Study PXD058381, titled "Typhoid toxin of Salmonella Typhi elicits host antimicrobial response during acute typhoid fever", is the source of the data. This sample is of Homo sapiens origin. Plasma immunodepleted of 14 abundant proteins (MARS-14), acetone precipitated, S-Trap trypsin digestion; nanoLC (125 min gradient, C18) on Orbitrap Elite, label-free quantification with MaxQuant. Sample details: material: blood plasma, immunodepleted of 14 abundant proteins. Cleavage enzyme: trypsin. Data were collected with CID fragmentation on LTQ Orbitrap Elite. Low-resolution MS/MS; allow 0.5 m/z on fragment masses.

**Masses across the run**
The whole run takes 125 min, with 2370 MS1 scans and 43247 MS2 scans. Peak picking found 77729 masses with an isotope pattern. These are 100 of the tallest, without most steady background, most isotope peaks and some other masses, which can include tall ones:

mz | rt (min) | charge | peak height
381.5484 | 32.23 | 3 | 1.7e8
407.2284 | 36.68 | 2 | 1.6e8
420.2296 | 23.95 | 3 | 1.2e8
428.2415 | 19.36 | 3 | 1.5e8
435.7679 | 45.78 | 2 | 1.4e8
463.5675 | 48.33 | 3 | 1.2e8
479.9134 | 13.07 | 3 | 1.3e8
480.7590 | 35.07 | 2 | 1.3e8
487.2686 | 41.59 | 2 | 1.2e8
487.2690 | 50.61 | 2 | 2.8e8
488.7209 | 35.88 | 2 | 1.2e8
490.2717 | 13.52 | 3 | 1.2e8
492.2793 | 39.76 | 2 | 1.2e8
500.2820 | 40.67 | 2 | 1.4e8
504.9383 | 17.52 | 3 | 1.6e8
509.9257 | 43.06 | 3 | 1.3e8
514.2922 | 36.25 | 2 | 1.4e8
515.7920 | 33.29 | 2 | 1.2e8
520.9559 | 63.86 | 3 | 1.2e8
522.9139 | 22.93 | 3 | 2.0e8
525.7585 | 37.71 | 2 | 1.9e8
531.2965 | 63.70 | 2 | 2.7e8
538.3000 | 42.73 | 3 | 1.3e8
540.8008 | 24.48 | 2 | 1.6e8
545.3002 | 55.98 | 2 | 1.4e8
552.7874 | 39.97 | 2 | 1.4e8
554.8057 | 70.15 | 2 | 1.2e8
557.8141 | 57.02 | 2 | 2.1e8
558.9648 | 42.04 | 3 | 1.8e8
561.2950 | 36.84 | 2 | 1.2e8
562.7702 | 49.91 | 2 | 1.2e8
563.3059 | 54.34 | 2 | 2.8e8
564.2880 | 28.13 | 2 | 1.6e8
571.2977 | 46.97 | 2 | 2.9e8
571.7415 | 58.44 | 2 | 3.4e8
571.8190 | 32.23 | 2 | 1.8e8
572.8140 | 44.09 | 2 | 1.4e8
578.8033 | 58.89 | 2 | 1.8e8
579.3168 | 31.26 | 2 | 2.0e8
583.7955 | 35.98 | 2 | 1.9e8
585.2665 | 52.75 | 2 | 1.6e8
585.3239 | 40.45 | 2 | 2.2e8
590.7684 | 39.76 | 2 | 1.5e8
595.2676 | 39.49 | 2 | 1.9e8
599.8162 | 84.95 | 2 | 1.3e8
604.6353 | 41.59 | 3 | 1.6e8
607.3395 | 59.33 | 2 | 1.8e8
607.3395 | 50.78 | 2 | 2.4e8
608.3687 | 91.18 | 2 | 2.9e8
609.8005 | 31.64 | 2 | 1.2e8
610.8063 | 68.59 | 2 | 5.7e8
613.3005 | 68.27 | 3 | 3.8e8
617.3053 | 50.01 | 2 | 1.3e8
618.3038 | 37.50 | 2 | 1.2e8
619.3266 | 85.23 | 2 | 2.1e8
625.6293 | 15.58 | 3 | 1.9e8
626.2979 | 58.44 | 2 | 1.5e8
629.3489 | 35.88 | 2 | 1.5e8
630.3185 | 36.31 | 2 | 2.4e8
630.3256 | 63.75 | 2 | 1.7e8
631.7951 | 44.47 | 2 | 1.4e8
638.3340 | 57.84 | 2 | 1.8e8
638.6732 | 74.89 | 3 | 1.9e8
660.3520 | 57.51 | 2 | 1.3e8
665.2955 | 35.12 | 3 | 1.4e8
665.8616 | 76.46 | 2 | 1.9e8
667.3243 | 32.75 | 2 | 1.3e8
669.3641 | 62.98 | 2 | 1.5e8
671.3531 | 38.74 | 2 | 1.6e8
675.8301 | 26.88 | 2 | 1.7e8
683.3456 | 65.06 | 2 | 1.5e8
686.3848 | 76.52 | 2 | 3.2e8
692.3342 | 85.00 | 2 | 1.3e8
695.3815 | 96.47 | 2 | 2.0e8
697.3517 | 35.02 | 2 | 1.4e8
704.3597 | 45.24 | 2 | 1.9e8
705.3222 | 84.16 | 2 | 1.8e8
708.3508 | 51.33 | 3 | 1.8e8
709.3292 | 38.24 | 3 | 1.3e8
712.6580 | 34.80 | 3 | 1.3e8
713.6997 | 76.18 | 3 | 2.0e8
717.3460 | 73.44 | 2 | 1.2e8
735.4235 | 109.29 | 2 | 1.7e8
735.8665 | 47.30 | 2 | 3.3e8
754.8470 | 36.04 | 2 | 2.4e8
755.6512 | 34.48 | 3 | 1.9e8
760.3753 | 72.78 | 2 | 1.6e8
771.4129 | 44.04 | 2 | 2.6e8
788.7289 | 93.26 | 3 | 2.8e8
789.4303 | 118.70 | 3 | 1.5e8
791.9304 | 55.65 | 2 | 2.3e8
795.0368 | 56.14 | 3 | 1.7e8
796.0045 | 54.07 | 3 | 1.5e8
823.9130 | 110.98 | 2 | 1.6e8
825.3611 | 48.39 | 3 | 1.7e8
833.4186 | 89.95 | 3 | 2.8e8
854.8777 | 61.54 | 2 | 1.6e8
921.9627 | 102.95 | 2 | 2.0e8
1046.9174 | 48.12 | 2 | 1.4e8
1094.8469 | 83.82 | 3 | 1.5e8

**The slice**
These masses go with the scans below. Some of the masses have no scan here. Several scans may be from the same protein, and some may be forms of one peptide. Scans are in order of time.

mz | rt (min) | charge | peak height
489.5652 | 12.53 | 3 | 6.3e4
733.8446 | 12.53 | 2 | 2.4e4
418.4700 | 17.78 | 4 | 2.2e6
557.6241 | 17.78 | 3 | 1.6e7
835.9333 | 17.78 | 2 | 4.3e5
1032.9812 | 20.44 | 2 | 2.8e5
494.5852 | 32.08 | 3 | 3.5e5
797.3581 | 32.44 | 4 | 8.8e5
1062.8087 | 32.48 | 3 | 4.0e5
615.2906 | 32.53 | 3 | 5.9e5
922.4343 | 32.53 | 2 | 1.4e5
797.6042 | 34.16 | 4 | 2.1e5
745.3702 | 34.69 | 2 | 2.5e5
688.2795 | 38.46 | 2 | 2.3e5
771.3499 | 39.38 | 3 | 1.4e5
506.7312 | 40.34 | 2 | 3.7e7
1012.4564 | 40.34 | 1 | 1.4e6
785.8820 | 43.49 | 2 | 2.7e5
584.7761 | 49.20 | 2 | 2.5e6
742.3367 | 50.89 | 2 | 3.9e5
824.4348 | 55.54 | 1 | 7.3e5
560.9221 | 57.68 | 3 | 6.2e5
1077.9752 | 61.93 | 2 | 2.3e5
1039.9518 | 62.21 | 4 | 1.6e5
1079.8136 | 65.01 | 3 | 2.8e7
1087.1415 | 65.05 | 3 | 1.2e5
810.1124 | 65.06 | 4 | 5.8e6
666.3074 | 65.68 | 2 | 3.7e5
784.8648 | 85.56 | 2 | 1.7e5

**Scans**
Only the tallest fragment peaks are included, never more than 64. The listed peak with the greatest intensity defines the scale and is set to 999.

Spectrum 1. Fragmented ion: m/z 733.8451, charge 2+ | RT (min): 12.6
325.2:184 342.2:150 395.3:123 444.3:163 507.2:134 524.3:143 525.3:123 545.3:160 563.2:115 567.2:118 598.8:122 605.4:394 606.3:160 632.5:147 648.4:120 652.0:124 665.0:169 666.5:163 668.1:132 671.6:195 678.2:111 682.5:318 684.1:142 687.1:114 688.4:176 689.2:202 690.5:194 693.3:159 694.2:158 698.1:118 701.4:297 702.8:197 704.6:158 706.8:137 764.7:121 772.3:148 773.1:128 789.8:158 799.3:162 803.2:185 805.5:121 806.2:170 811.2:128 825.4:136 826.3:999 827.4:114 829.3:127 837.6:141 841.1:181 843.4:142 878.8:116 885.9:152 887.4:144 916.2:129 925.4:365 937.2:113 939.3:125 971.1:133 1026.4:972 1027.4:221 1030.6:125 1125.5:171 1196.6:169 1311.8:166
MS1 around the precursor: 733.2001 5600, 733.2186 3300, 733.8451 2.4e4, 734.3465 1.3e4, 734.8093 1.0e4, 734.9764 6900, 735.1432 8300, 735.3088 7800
Proposed sequence: GNVAVTVSGHTC[Carbamidomethyl]QH [confident]
Interpreted peaks: {"826.3": "y7", "1026.4": "y9", "925.4": "y8", "682.5": "y5", "1027.4": "y9 M+1", "325.2": "b4-NH3", "1125.5": "y10", "1196.6": "y11", "1311.8": "b13", "444.3": "y3", "545.3": "y4", "342.2": "b4", "524.3": "b6-H2O", "648.4": "y12 2+", "827.4": "y7 M+1"}

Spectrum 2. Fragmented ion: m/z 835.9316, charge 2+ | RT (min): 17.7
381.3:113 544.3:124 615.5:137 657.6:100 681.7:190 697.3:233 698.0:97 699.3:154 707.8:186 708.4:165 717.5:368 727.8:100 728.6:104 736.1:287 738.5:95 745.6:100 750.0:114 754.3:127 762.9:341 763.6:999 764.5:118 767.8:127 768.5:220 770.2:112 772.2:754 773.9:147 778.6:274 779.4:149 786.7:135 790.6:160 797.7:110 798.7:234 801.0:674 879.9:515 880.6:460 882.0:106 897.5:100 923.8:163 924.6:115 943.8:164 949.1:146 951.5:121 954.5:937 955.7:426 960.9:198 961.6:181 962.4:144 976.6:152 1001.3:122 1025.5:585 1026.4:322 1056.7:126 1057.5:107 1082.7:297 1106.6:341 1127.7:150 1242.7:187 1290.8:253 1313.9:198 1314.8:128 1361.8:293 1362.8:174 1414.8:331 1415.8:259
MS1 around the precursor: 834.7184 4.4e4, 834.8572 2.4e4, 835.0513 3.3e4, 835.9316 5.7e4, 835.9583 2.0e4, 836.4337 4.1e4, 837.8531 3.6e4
Proposed sequence: KQTAC[Carbamidomethyl]KPEIAYAYK [confident]
Interpreted peaks: {"954.5": "y8", "772.2": "y13 2+", "955.7": "y8 M+1", "717.5": "b6", "762.9": "b13 2+ or y13-H2O 2+", "1414.8": "y12", "1082.7": "y9", "1361.8": "b12", "1415.8": "y12 M+1", "1290.8": "b11", "1242.7": "y10", "1362.8": "b12 M+1", "1127.7": "b10", "615.5": "y5", "1056.7": "b9", "544.3": "y4", "381.3": "y3", "728.6": "y6", "657.6": "y11 2+"}

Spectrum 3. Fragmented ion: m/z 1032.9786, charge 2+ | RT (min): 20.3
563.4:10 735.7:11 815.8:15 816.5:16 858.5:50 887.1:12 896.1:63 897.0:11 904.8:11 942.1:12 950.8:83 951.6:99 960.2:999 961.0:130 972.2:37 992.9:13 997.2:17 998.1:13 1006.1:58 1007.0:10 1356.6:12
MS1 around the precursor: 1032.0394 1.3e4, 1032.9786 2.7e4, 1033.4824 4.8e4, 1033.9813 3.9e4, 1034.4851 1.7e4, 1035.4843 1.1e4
Proposed sequence: unassigned

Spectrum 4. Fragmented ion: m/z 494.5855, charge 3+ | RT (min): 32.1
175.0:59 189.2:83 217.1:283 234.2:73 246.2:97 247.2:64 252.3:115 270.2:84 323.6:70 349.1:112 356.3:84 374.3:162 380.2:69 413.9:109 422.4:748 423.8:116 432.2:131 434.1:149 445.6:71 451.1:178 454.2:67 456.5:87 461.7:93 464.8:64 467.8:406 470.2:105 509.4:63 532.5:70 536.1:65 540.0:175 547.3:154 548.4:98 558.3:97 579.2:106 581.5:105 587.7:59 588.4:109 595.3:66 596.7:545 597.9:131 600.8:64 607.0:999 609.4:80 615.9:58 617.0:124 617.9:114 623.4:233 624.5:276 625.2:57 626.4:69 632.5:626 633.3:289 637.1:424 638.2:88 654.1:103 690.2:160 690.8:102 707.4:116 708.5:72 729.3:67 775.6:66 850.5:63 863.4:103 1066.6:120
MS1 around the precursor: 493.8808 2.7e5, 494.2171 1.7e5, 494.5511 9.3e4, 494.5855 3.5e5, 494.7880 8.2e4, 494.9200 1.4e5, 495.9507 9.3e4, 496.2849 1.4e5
Proposed sequence: [Formyl]-LKPVDGHC[Carbamidomethyl]ALESK [leaning]
Interpreted peaks: {"607.0": "y11 2+", "422.4": "y7 2+", "217.1": "y2-NH3", "451.1": "y8 2+", "547.3": "y5", "707.4": "y6", "349.1": "b3-H2O", "581.5": "b5", "558.3": "y10 2+", "270.2": "b2", "234.2": "y2", "775.6": "b7", "615.9": "b11-H2O 2+"}

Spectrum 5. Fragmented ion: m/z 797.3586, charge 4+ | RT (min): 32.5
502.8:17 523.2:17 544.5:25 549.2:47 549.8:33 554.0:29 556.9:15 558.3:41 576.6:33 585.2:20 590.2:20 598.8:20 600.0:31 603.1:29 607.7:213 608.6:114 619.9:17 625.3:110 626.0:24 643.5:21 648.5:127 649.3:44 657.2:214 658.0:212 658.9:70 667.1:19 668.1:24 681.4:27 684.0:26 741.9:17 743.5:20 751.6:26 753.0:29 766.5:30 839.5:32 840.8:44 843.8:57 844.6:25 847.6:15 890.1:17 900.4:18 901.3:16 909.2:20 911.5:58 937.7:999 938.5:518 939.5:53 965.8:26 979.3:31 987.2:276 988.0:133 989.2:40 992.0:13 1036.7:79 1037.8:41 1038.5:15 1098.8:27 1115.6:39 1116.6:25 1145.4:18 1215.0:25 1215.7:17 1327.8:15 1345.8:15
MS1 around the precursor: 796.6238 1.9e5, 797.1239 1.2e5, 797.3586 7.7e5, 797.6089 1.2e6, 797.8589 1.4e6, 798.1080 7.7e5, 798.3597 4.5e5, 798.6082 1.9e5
Proposed sequence: HPYTGPSC[Carbamidomethyl]SQVVPVC[Carbamidomethyl]RPNPC[Carbamidomethyl]QNGATC[Carbamidomethyl]SR [fairly confident]
Interpreted peaks: {"937.7": "y16 2+", "987.2": "y17 2+", "657.2": "b12 2+", "607.7": "b11 2+", "648.5": "b12-H2O 2+", "625.3": "a6 or y16 3+", "1036.7": "y18 2+", "558.3": "b10 2+", "1115.6": "b10", "1116.6": "b10 M+1"}

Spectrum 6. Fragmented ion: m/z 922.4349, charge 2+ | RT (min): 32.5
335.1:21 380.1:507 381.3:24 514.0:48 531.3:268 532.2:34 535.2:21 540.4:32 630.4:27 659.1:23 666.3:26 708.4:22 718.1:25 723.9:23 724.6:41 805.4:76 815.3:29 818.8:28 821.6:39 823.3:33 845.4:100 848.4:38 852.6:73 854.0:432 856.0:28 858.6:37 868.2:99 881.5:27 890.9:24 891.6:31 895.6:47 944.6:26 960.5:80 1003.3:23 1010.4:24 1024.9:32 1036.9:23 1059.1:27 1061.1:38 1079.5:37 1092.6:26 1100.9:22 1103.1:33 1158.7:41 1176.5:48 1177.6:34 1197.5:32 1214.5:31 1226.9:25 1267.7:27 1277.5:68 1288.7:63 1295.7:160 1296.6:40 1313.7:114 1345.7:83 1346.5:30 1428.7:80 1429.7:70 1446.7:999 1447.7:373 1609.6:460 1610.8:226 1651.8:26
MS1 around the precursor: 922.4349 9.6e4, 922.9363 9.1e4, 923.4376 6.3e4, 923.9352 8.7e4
Proposed sequence: HPYTGPSC[Carbamidomethyl]SQVVPVC[Carbamidomethyl]R [confident]
Interpreted peaks: {"1446.7": "y13", "380.1": "b3-H2O", "1609.6": "y14", "854.0": "y15 2+", "1447.7": "y13 M+1", "531.3": "y4", "1610.8": "y14 M+1", "1295.7": "b12-H2O", "1313.7": "b12", "845.4": "y15-H2O 2+ or y15-NH3 2+", "1345.7": "y12", "1428.7": "y13-H2O", "805.4": "y14 2+", "1288.7": "y11", "532.2": "y4 M+1", "1197.5": "b11-NH3", "1214.5": "b11", "630.4": "y5", "1651.8": "b15-H2O", "944.6": "y8", "723.9": "y13 2+", "335.1": "y2"}

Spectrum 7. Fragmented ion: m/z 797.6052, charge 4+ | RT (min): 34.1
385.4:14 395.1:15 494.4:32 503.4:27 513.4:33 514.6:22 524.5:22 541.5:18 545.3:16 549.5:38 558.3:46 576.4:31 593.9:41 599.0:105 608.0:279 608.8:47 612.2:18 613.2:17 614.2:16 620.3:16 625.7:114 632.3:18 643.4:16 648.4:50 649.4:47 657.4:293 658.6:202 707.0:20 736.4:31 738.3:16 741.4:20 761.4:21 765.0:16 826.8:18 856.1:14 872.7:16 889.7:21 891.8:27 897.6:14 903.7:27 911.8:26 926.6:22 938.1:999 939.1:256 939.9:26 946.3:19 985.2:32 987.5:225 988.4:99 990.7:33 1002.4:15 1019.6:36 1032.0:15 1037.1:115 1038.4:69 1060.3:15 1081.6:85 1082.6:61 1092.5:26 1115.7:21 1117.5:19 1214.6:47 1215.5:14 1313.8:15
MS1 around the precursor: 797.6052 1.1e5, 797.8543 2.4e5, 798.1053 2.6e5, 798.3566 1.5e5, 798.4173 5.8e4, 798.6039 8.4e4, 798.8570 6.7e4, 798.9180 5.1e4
Proposed sequence: HPYTGPSC[Carbamidomethyl]SQVVPVC[Carbamidomethyl]RPNPC[Carbamidomethyl]QN[Deamidated]GATC[Carbamidomethyl]SR [doubtful]; or HPYTGPSC[Carbamidomethyl]SQVVPVC[Carbamidomethyl]RPN[Deamidated]PC[Carbamidomethyl]QNGATC[Carbamidomethyl]SR [doubtful]
Localization is not certain.
Interpreted peaks for the leading candidate: {"938.1": "y16 2+", "657.4": "b12 2+", "608.0": "b11 2+", "987.5": "y17 2+ or b9", "1037.1": "y18 2+", "625.7": "y16 3+", "599.0": "b11-H2O 2+", "1214.6": "b11", "558.3": "b10 2+", "985.2": "y26 3+", "494.4": "b9 2+", "1115.7": "b10", "889.7": "y15 2+", "1215.5": "b11 M+1"}

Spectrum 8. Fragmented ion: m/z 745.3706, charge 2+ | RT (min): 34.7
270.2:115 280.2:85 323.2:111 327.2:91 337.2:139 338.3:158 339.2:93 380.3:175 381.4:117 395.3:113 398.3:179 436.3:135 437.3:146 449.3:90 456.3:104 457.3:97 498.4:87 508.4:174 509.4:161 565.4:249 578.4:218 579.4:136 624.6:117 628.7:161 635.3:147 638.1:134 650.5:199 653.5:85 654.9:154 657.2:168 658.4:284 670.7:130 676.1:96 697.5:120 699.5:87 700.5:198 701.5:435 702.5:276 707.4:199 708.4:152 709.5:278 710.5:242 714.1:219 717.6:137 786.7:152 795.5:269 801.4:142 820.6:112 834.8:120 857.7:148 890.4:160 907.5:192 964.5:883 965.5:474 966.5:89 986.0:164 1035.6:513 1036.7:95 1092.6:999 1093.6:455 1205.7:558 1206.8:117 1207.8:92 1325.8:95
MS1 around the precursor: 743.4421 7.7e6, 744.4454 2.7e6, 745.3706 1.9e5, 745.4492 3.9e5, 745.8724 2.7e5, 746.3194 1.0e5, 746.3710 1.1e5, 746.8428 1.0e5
Proposed sequence: [Formyl]-KQLGAGSIEEC[Carbamidomethyl]AAK [fairly confident]
Interpreted peaks: {"1092.6": "y11", "964.5": "y9", "1205.7": "y12", "1035.6": "y10", "965.5": "y9 M+1", "1093.6": "y11 M+1", "565.4": "b6-H2O", "578.4": "y5", "707.4": "y6", "907.5": "y8", "398.3": "b3", "380.3": "b3-H2O", "508.4": "b5-H2O", "890.4": "y8-NH3", "437.3": "b4-H2O", "1206.8": "y12 M+1", "820.6": "y7", "1325.8": "b13-H2O", "1036.7": "y10 M+1", "449.3": "y4", "498.4": "a5", "653.5": "b7-NH3"}

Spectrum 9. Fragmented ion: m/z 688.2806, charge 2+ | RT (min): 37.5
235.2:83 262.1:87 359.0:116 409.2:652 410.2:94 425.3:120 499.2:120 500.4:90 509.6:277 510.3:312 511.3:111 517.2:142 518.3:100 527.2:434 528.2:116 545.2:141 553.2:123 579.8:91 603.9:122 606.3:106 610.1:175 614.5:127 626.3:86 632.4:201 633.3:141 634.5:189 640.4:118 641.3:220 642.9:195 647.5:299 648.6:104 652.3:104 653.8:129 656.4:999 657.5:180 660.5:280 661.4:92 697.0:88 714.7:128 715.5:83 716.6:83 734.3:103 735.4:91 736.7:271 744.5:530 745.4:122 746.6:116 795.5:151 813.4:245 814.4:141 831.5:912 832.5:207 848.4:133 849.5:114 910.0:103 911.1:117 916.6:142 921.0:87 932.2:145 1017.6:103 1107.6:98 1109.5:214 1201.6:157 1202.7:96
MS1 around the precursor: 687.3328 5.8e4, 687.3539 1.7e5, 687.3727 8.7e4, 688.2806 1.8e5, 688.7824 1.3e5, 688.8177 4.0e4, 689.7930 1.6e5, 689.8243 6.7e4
Proposed sequence: C[Pyro-carbamidomethyl]QSWSSM[Oxidation]TPHR [leaning]
Interpreted peaks: {"831.5": "y7", "409.2": "y3", "744.5": "y6", "527.2": "b4-H2O", "510.3": "y4", "509.6": "y8 2+", "832.5": "y7 M+1", "632.4": "b5", "1201.6": "b10", "517.2": "a4", "545.2": "b4", "848.4": "b7-H2O", "745.4": "y6 M+1", "359.0": "b3", "511.3": "y4 M+1", "1017.6": "y8", "1202.7": "b10 M+1", "410.2": "y3 M+1"}

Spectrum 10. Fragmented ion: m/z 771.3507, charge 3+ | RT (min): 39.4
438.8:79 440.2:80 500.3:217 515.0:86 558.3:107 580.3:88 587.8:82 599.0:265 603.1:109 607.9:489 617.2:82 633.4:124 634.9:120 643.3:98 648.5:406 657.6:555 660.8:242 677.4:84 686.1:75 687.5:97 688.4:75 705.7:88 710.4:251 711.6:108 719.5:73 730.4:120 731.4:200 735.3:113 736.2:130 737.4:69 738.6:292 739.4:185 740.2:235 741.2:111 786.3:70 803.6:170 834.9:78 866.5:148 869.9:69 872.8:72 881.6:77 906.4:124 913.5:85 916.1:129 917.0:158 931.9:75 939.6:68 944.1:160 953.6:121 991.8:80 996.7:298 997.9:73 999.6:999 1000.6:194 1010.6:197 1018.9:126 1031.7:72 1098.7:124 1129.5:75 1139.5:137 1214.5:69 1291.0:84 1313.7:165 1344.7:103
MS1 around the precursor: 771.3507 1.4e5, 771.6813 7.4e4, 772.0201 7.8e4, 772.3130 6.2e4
Compared with scan 6, the neutral mass is about 468.18 Da heavier. Shared peaks include that scan's b11 and b12. Moved by the same mass: that scan's y2 to 803.6 (y6 here), y4 to 999.6 (y8 here), y5 to 1098.7 (y9 here).
Proposed sequence: HPYTGPSC[Carbamidomethyl]SQVVPVC[Carbamidomethyl]RPNPC[Carbamidomethyl] [fairly confident]
Interpreted peaks: {"999.6": "y8", "657.6": "b12 2+", "607.9": "b11 2+", "648.5": "b12-H2O 2+", "500.3": "y8 2+", "1000.6": "y8 M+1", "803.6": "y6", "1313.7": "b12", "1018.9": "b18 2+", "1098.7": "y9", "558.3": "b10 2+", "643.3": "y5", "913.5": "b16 2+", "1214.5": "b11", "869.9": "y15-H2O 2+"}

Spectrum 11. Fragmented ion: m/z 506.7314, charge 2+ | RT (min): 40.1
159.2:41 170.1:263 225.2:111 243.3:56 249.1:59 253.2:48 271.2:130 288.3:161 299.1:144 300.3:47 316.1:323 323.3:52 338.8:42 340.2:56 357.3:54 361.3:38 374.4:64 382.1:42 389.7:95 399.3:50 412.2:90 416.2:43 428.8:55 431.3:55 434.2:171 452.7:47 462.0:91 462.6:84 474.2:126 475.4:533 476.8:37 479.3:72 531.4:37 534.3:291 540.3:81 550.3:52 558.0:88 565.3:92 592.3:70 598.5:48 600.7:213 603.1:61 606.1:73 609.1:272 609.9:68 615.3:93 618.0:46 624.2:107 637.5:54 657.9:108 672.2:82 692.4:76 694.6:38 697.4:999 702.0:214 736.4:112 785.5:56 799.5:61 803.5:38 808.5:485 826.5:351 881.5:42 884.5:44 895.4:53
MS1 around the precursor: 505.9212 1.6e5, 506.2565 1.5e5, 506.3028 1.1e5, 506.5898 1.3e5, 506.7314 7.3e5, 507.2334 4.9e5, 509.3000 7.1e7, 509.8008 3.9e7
Proposed sequence: WEYC[Carbamidomethyl]NLK [fairly confident]
Interpreted peaks: {"697.4": "y5", "826.5": "y6", "316.1": "b2", "534.3": "y4", "288.3": "a2", "736.4": "b5-NH3", "479.3": "b3", "374.4": "y3", "243.3": "y2-NH3", "357.3": "y3-NH3"}

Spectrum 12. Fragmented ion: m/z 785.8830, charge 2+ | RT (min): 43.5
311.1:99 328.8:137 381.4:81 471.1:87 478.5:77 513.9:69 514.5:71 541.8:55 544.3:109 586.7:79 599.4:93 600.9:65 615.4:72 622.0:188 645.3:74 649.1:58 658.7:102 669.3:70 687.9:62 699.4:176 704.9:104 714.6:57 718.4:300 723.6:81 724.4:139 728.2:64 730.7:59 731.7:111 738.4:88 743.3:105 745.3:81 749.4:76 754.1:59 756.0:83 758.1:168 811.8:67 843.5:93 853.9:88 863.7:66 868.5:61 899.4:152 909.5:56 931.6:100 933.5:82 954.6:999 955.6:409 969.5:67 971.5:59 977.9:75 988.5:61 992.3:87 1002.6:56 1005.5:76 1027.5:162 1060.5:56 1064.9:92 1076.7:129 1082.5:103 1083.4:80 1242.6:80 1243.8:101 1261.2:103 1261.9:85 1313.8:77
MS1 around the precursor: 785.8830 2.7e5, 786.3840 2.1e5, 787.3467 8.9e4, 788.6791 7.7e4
Compared with scan 2, the neutral mass is about 100.10 Da lighter. Recurring here: that scan's y3, y4, y5, y6, y8, y9 and y10. Shifted by that mass: scan 2's b10 to 1027.5 (b9 here).
Proposed sequence: [Formyl]-QTAC[Carbamidomethyl]KPEIAYAYK [fairly confident]
Interpreted peaks: {"954.6": "y8", "955.6": "y8 M+1", "622.0": "y10 2+", "1027.5": "b9", "544.3": "y4", "1082.5": "y9", "311.1": "b3-H2O", "843.5": "b7", "599.4": "b5-H2O", "471.1": "b4-H2O", "381.4": "y3", "1083.4": "y9 M+1", "1242.6": "y10", "1313.8": "y11", "615.4": "y5", "728.2": "y6", "714.6": "b6", "541.8": "y9 2+"}

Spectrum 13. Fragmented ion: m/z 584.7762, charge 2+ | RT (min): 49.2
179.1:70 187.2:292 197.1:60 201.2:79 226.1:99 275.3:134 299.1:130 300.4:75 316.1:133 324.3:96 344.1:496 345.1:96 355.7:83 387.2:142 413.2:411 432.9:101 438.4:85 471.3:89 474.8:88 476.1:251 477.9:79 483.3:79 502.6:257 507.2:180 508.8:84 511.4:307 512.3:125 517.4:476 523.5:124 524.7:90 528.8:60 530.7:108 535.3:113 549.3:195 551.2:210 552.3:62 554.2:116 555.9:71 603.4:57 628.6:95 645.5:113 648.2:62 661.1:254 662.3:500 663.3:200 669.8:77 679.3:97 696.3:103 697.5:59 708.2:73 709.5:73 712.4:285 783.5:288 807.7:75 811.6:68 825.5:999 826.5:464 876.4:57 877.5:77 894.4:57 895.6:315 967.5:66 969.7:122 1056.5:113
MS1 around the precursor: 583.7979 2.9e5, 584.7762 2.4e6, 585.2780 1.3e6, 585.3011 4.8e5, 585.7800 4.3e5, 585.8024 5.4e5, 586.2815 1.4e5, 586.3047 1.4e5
Proposed sequence: [Formyl]-WEYC[Carbamidomethyl]NLKK [fairly confident]
Interpreted peaks: {"825.5": "y6", "662.3": "y5", "344.1": "b2", "826.5": "y6 M+1", "413.2": "y6 2+", "187.2": "a1", "663.3": "y5 M+1", "507.2": "b3", "275.3": "y2", "316.1": "a2", "645.5": "y5-NH3", "477.9": "y7 2+", "877.5": "b6-NH3", "876.4": "b6-H2O", "894.4": "b6"}

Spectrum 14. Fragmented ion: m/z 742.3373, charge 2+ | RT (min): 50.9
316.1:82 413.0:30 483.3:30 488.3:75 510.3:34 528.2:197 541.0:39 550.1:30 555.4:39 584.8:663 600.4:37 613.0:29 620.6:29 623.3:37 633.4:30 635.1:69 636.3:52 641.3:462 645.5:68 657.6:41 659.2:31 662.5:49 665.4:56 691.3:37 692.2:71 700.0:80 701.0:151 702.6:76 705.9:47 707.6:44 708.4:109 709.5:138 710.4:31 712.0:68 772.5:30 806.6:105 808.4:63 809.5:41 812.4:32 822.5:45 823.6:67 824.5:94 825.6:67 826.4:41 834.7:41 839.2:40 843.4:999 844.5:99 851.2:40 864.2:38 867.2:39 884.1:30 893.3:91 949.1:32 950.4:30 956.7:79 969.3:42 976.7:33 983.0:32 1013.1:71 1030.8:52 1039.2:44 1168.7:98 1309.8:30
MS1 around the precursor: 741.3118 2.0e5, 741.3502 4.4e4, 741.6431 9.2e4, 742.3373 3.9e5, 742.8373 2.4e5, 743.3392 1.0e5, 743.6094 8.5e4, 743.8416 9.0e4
Proposed sequence: [Formyl]-TDAPDLPEENQAR [fairly confident]
Interpreted peaks: {"843.4": "y7", "584.8": "y10 2+", "641.3": "b6", "528.2": "b5", "844.5": "y7 M+1", "1168.7": "y10", "316.1": "b3", "956.7": "y8", "488.3": "y4", "600.4": "y5-NH3", "623.3": "b6-H2O", "510.3": "b5-H2O"}

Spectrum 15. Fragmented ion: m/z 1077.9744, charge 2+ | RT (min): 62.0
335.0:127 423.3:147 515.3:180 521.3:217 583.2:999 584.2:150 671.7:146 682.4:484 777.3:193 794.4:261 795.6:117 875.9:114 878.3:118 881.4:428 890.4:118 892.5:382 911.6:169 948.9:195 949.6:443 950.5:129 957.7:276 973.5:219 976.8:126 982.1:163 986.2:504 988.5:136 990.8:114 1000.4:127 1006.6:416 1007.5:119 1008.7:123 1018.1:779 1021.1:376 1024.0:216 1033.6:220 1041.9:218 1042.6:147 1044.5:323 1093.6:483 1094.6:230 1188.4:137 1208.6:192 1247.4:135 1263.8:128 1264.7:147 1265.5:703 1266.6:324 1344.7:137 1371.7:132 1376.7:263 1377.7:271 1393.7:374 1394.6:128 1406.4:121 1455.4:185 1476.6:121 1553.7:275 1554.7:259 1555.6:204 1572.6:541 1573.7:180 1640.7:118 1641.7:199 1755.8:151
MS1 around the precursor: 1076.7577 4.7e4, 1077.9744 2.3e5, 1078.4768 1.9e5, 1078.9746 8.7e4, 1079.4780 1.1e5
Proposed sequence: LAGGTDSC[Carbamidomethyl]QGDSGGPLVC[Carbamidomethyl]FEK [confident]
Interpreted peaks: {"583.2": "y4", "1265.5": "y12", "986.2": "y19 2+", "682.4": "y5", "1093.6": "y10", "949.6": "y8", "1006.6": "y9", "892.5": "y7", "1393.7": "y13", "1266.6": "y12 M+1", "1044.5": "b11-H2O", "957.7": "y18 2+", "1553.7": "y14", "1377.7": "y13-NH3 M+1", "1376.7": "y13-NH3", "1094.6": "y10 M+1", "777.3": "y14 2+ or y6-H2O", "1208.6": "y11", "515.3": "b6", "1755.8": "y16", "423.3": "y3", "1188.4": "b13-H2O", "988.5": "y9-H2O", "950.5": "y8 M+1", "1394.6": "y13 M+1", "1007.5": "y9 M+1", "890.4": "b9", "1640.7": "y15"}

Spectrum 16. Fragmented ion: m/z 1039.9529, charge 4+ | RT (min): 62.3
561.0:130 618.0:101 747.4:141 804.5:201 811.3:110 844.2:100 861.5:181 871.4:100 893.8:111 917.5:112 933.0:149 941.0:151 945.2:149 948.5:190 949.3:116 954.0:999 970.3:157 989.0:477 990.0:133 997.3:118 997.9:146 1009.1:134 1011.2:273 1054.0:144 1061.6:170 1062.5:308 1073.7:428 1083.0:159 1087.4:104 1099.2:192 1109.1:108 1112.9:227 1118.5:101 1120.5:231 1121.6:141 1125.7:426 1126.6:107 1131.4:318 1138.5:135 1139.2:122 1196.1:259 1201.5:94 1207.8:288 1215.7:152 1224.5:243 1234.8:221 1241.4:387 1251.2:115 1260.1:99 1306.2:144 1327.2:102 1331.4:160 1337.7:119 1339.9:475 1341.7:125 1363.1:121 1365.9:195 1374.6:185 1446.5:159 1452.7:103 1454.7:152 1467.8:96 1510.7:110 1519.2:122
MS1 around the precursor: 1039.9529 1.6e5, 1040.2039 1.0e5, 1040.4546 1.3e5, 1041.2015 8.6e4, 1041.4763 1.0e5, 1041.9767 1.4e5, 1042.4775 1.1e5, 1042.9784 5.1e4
Proposed sequence: QLYDHM[Oxidation]IDDSMIC[Carbamidomethyl]AGNLQKPGQDTC[Carbamidomethyl]QGDSGGPLTC[Carbamidomethyl]EK as its M+1 isotope [leaning]
Interpreted peaks: {"954.0": "y18 2+", "1339.9": "y25 2+", "1125.7": "b19 2+", "1120.5": "y11", "804.5": "y7 or b6", "1365.9": "b24-H2O 2+", "948.5": "y9", "1374.6": "b24 2+", "861.5": "y8", "1061.6": "b18 2+", "1454.7": "b25 2+", "941.0": "b16 2+", "1121.6": "y11 M+1", "747.4": "y6", "1138.5": "y21 2+", "561.0": "y11 2+", "917.5": "b7", "618.0": "b10 2+", "1118.5": "y31 3+ or b30 3+"}

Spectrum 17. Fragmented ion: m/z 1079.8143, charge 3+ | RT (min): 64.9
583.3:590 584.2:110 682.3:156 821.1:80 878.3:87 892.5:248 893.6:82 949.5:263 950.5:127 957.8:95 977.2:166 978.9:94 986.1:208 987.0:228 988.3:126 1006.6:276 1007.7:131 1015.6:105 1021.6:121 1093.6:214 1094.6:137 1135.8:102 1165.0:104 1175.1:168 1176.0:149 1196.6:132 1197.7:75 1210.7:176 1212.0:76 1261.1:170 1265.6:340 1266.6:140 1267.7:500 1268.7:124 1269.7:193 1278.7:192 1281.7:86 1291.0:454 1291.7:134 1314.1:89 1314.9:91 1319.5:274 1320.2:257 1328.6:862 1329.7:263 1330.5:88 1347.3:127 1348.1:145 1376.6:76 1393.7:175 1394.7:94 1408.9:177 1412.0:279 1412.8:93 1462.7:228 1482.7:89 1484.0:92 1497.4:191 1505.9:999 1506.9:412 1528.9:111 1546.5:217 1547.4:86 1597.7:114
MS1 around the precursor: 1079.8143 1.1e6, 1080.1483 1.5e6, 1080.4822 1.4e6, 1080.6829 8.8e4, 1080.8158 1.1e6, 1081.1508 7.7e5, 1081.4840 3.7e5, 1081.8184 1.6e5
Compared with scan 15, this peptide measures about 1082.49 Da heavier. Recurring here: scan 15's y5, y7, y8, y9, y10, y12, y13 and y19 2+. Moved by the same mass: that scan's b6 to 1597.7 (b16 here).
Proposed sequence: VQSTELC[Carbamidomethyl]AGHLAGGTDSC[Carbamidomethyl]QGDSGGPLVC[Carbamidomethyl]FEK [confident]
Interpreted peaks: {"1505.9": "y29 2+", "583.3": "y4", "1267.7": "b12", "1291.0": "y25 2+", "1265.6": "y12", "1006.6": "y9", "949.5": "y8", "892.5": "y7", "987.0": "b19 2+", "1546.5": "b30 2+", "1093.6": "y10", "986.1": "y19 2+", "1269.7": "b26-H2O 2+", "1278.7": "b26 2+", "1210.7": "y24 2+", "1393.7": "y13", "1175.1": "y23 2+", "682.3": "y5", "1266.6": "y12 M+1", "1094.6": "y10 M+1", "1196.6": "b11", "1007.7": "y9 M+1", "950.5": "y8 M+1", "1347.3": "y26 2+", "1268.7": "b12 M+1", "1021.6": "y20 2+", "1597.7": "b16", "584.2": "y4 M+1", "1015.6": "b20 2+", "1394.7": "y13 M+1", "1482.7": "b15", "878.3": "y16 2+", "893.6": "y7 M+1", "821.1": "y15 2+", "1376.6": "y13-NH3", "1197.7": "b11 M+1"}

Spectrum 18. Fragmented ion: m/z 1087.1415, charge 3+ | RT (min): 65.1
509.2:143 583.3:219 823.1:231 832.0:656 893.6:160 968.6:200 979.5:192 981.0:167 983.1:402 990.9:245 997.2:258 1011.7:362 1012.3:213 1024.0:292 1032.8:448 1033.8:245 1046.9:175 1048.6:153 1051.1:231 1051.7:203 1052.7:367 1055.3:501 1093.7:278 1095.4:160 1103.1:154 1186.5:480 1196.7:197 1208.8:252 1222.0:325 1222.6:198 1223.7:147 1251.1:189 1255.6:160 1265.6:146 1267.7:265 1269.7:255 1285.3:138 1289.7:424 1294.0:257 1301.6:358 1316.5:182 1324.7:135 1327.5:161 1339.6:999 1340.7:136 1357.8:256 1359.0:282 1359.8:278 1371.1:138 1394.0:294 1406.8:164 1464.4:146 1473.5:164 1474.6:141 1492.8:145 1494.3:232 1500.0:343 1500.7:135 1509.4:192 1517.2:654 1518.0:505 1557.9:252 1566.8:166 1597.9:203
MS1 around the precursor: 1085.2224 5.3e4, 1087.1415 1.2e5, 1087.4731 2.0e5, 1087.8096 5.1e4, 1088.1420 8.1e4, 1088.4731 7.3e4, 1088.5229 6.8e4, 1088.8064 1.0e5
Proposed sequence: unassigned

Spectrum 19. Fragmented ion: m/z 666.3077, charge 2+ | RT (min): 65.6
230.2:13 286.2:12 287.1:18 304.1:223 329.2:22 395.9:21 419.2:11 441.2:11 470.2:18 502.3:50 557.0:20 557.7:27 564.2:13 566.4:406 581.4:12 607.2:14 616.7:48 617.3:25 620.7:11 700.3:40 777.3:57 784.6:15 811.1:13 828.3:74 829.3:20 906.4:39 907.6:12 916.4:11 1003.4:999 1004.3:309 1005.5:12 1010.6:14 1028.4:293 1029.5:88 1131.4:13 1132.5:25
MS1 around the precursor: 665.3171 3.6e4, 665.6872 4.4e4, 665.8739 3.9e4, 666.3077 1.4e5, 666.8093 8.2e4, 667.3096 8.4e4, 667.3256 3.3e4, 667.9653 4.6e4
Proposed sequence: VTKPEDNEDER [confident]
Interpreted peaks: {"1003.4": "y8", "566.4": "y9 2+", "1004.3": "y8 M+1", "1028.4": "b9", "304.1": "y2", "1029.5": "b9 M+1", "777.3": "y6", "502.3": "y8 2+", "616.7": "y10 2+", "906.4": "y7", "329.2": "b3", "907.6": "y7 M+1", "419.2": "y3"}

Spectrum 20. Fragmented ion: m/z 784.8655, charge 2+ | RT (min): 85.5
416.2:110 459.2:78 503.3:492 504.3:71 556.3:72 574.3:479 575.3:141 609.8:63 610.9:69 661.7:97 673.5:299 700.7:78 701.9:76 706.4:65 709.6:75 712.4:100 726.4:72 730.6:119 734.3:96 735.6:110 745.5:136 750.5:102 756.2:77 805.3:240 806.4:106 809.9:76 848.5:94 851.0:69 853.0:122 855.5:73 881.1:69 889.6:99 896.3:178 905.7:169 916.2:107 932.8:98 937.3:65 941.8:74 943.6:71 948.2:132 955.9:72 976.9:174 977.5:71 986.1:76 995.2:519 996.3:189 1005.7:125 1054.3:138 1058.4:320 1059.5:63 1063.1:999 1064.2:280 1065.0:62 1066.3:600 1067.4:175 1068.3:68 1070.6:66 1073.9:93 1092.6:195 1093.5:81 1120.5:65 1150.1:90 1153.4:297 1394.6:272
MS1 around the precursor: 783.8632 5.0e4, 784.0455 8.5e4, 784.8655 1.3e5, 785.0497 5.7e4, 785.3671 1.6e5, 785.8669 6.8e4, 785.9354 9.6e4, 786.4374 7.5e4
Proposed sequence: [Formyl]-AFTEC[Carbamidomethyl]C[Carbamidomethyl]VVASQLR [fairly confident]
Interpreted peaks: {"1066.3": "b9", "995.2": "b8", "503.3": "y4", "574.3": "y5", "673.5": "y6", "1153.4": "b10", "1394.6": "b12", "1092.6": "y9", "996.3": "b8 M+1", "896.3": "b7", "1067.4": "b9 M+1", "575.3": "y5 M+1", "735.6": "y12 2+", "416.2": "y3", "661.7": "y11 2+", "1093.5": "y9 M+1", "459.2": "b4-H2O", "556.3": "y5-H2O", "977.5": "b8-H2O", "504.3": "y4 M+1"}

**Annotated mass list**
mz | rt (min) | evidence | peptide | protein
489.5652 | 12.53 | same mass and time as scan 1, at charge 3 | GNVAVTVSGHTC[Carbamidomethyl]QH | PLG
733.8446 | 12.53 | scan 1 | GNVAVTVSGHTC[Carbamidomethyl]QH | PLG
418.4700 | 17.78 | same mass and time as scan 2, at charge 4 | KQTAC[Carbamidomethyl]KPEIAYAYK | C5
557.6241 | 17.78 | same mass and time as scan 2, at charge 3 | KQTAC[Carbamidomethyl]KPEIAYAYK | C5
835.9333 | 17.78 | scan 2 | KQTAC[Carbamidomethyl]KPEIAYAYK | C5
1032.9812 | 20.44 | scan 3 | not assigned | -
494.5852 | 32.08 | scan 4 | [Formyl]-LKPVDGHC[Carbamidomethyl]ALESK (uncertain) | HABP2, if the peptide is right
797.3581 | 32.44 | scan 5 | HPYTGPSC[Carbamidomethyl]SQVVPVC[Carbamidomethyl]RPNPC[Carbamidomethyl]QNGATC[Carbamidomethyl]SR | HABP2
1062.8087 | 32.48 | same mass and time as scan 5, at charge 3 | HPYTGPSC[Carbamidomethyl]SQVVPVC[Carbamidomethyl]RPNPC[Carbamidomethyl]QNGATC[Carbamidomethyl]SR | HABP2
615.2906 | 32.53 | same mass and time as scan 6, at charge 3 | HPYTGPSC[Carbamidomethyl]SQVVPVC[Carbamidomethyl]R | HABP2
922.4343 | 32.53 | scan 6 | HPYTGPSC[Carbamidomethyl]SQVVPVC[Carbamidomethyl]R | HABP2
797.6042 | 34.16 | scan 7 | HPYTGPSC[Carbamidomethyl]SQVVPVC[Carbamidomethyl]RPNPC[Carbamidomethyl]QN[Deamidated]GATC[Carbamidomethyl]SR (only a guess) | HABP2, if the peptide is right
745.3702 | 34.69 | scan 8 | [Formyl]-KQLGAGSIEEC[Carbamidomethyl]AAK | PLG
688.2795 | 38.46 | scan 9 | C[Pyro-carbamidomethyl]QSWSSM[Oxidation]TPHR (uncertain) | PLG (or a close relative), if the peptide is right
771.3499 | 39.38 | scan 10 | HPYTGPSC[Carbamidomethyl]SQVVPVC[Carbamidomethyl]RPNPC[Carbamidomethyl] | HABP2
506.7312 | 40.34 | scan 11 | WEYC[Carbamidomethyl]NLK | PLG
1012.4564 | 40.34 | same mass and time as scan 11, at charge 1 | WEYC[Carbamidomethyl]NLK | PLG
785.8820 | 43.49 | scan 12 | [Formyl]-QTAC[Carbamidomethyl]KPEIAYAYK | C5
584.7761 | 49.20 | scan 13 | [Formyl]-WEYC[Carbamidomethyl]NLKK | PLG
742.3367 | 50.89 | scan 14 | [Formyl]-TDAPDLPEENQAR | C5
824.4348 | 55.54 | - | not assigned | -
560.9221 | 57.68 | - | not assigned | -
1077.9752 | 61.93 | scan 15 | LAGGTDSC[Carbamidomethyl]QGDSGGPLVC[Carbamidomethyl]FEK | PLG
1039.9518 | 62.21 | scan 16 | QLYDHM[Oxidation]IDDSMIC[Carbamidomethyl]AGNLQKPGQDTC[Carbamidomethyl]QGDSGGPLTC[Carbamidomethyl]EK as its M+1 isotope (uncertain) | HABP2, if the peptide is right
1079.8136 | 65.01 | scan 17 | VQSTELC[Carbamidomethyl]AGHLAGGTDSC[Carbamidomethyl]QGDSGGPLVC[Carbamidomethyl]FEK | PLG
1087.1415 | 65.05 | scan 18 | not assigned | -
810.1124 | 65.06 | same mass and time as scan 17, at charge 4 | VQSTELC[Carbamidomethyl]AGHLAGGTDSC[Carbamidomethyl]QGDSGGPLVC[Carbamidomethyl]FEK | PLG
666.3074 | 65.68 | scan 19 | VTKPEDNEDER | ITIH3
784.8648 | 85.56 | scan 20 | [Formyl]-AFTEC[Carbamidomethyl]C[Carbamidomethyl]VVASQLR | C5

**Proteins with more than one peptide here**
- Scans 1, 8, 11, 13, 15 and 17: 6 peptides of Plasminogen (PLG, P00747). These scans cover residues 39-52, 285-298, 446-453 and 739-769 of its 810 residues. Scan 9 may belong here too.
- Scans 2, 12, 14 and 20: 4 peptides of Complement C5 (C5, P01031). These scans cover residues 437-449, 727-739 and 1549-1562 of its 1676 residues.
- Scans 5, 6 and 10: 3 peptides of Factor VII-activating protease (HABP2, Q14520). These scans cover residues 140-167 of its 560 residues. Scans 4, 7 and 16 may belong here too.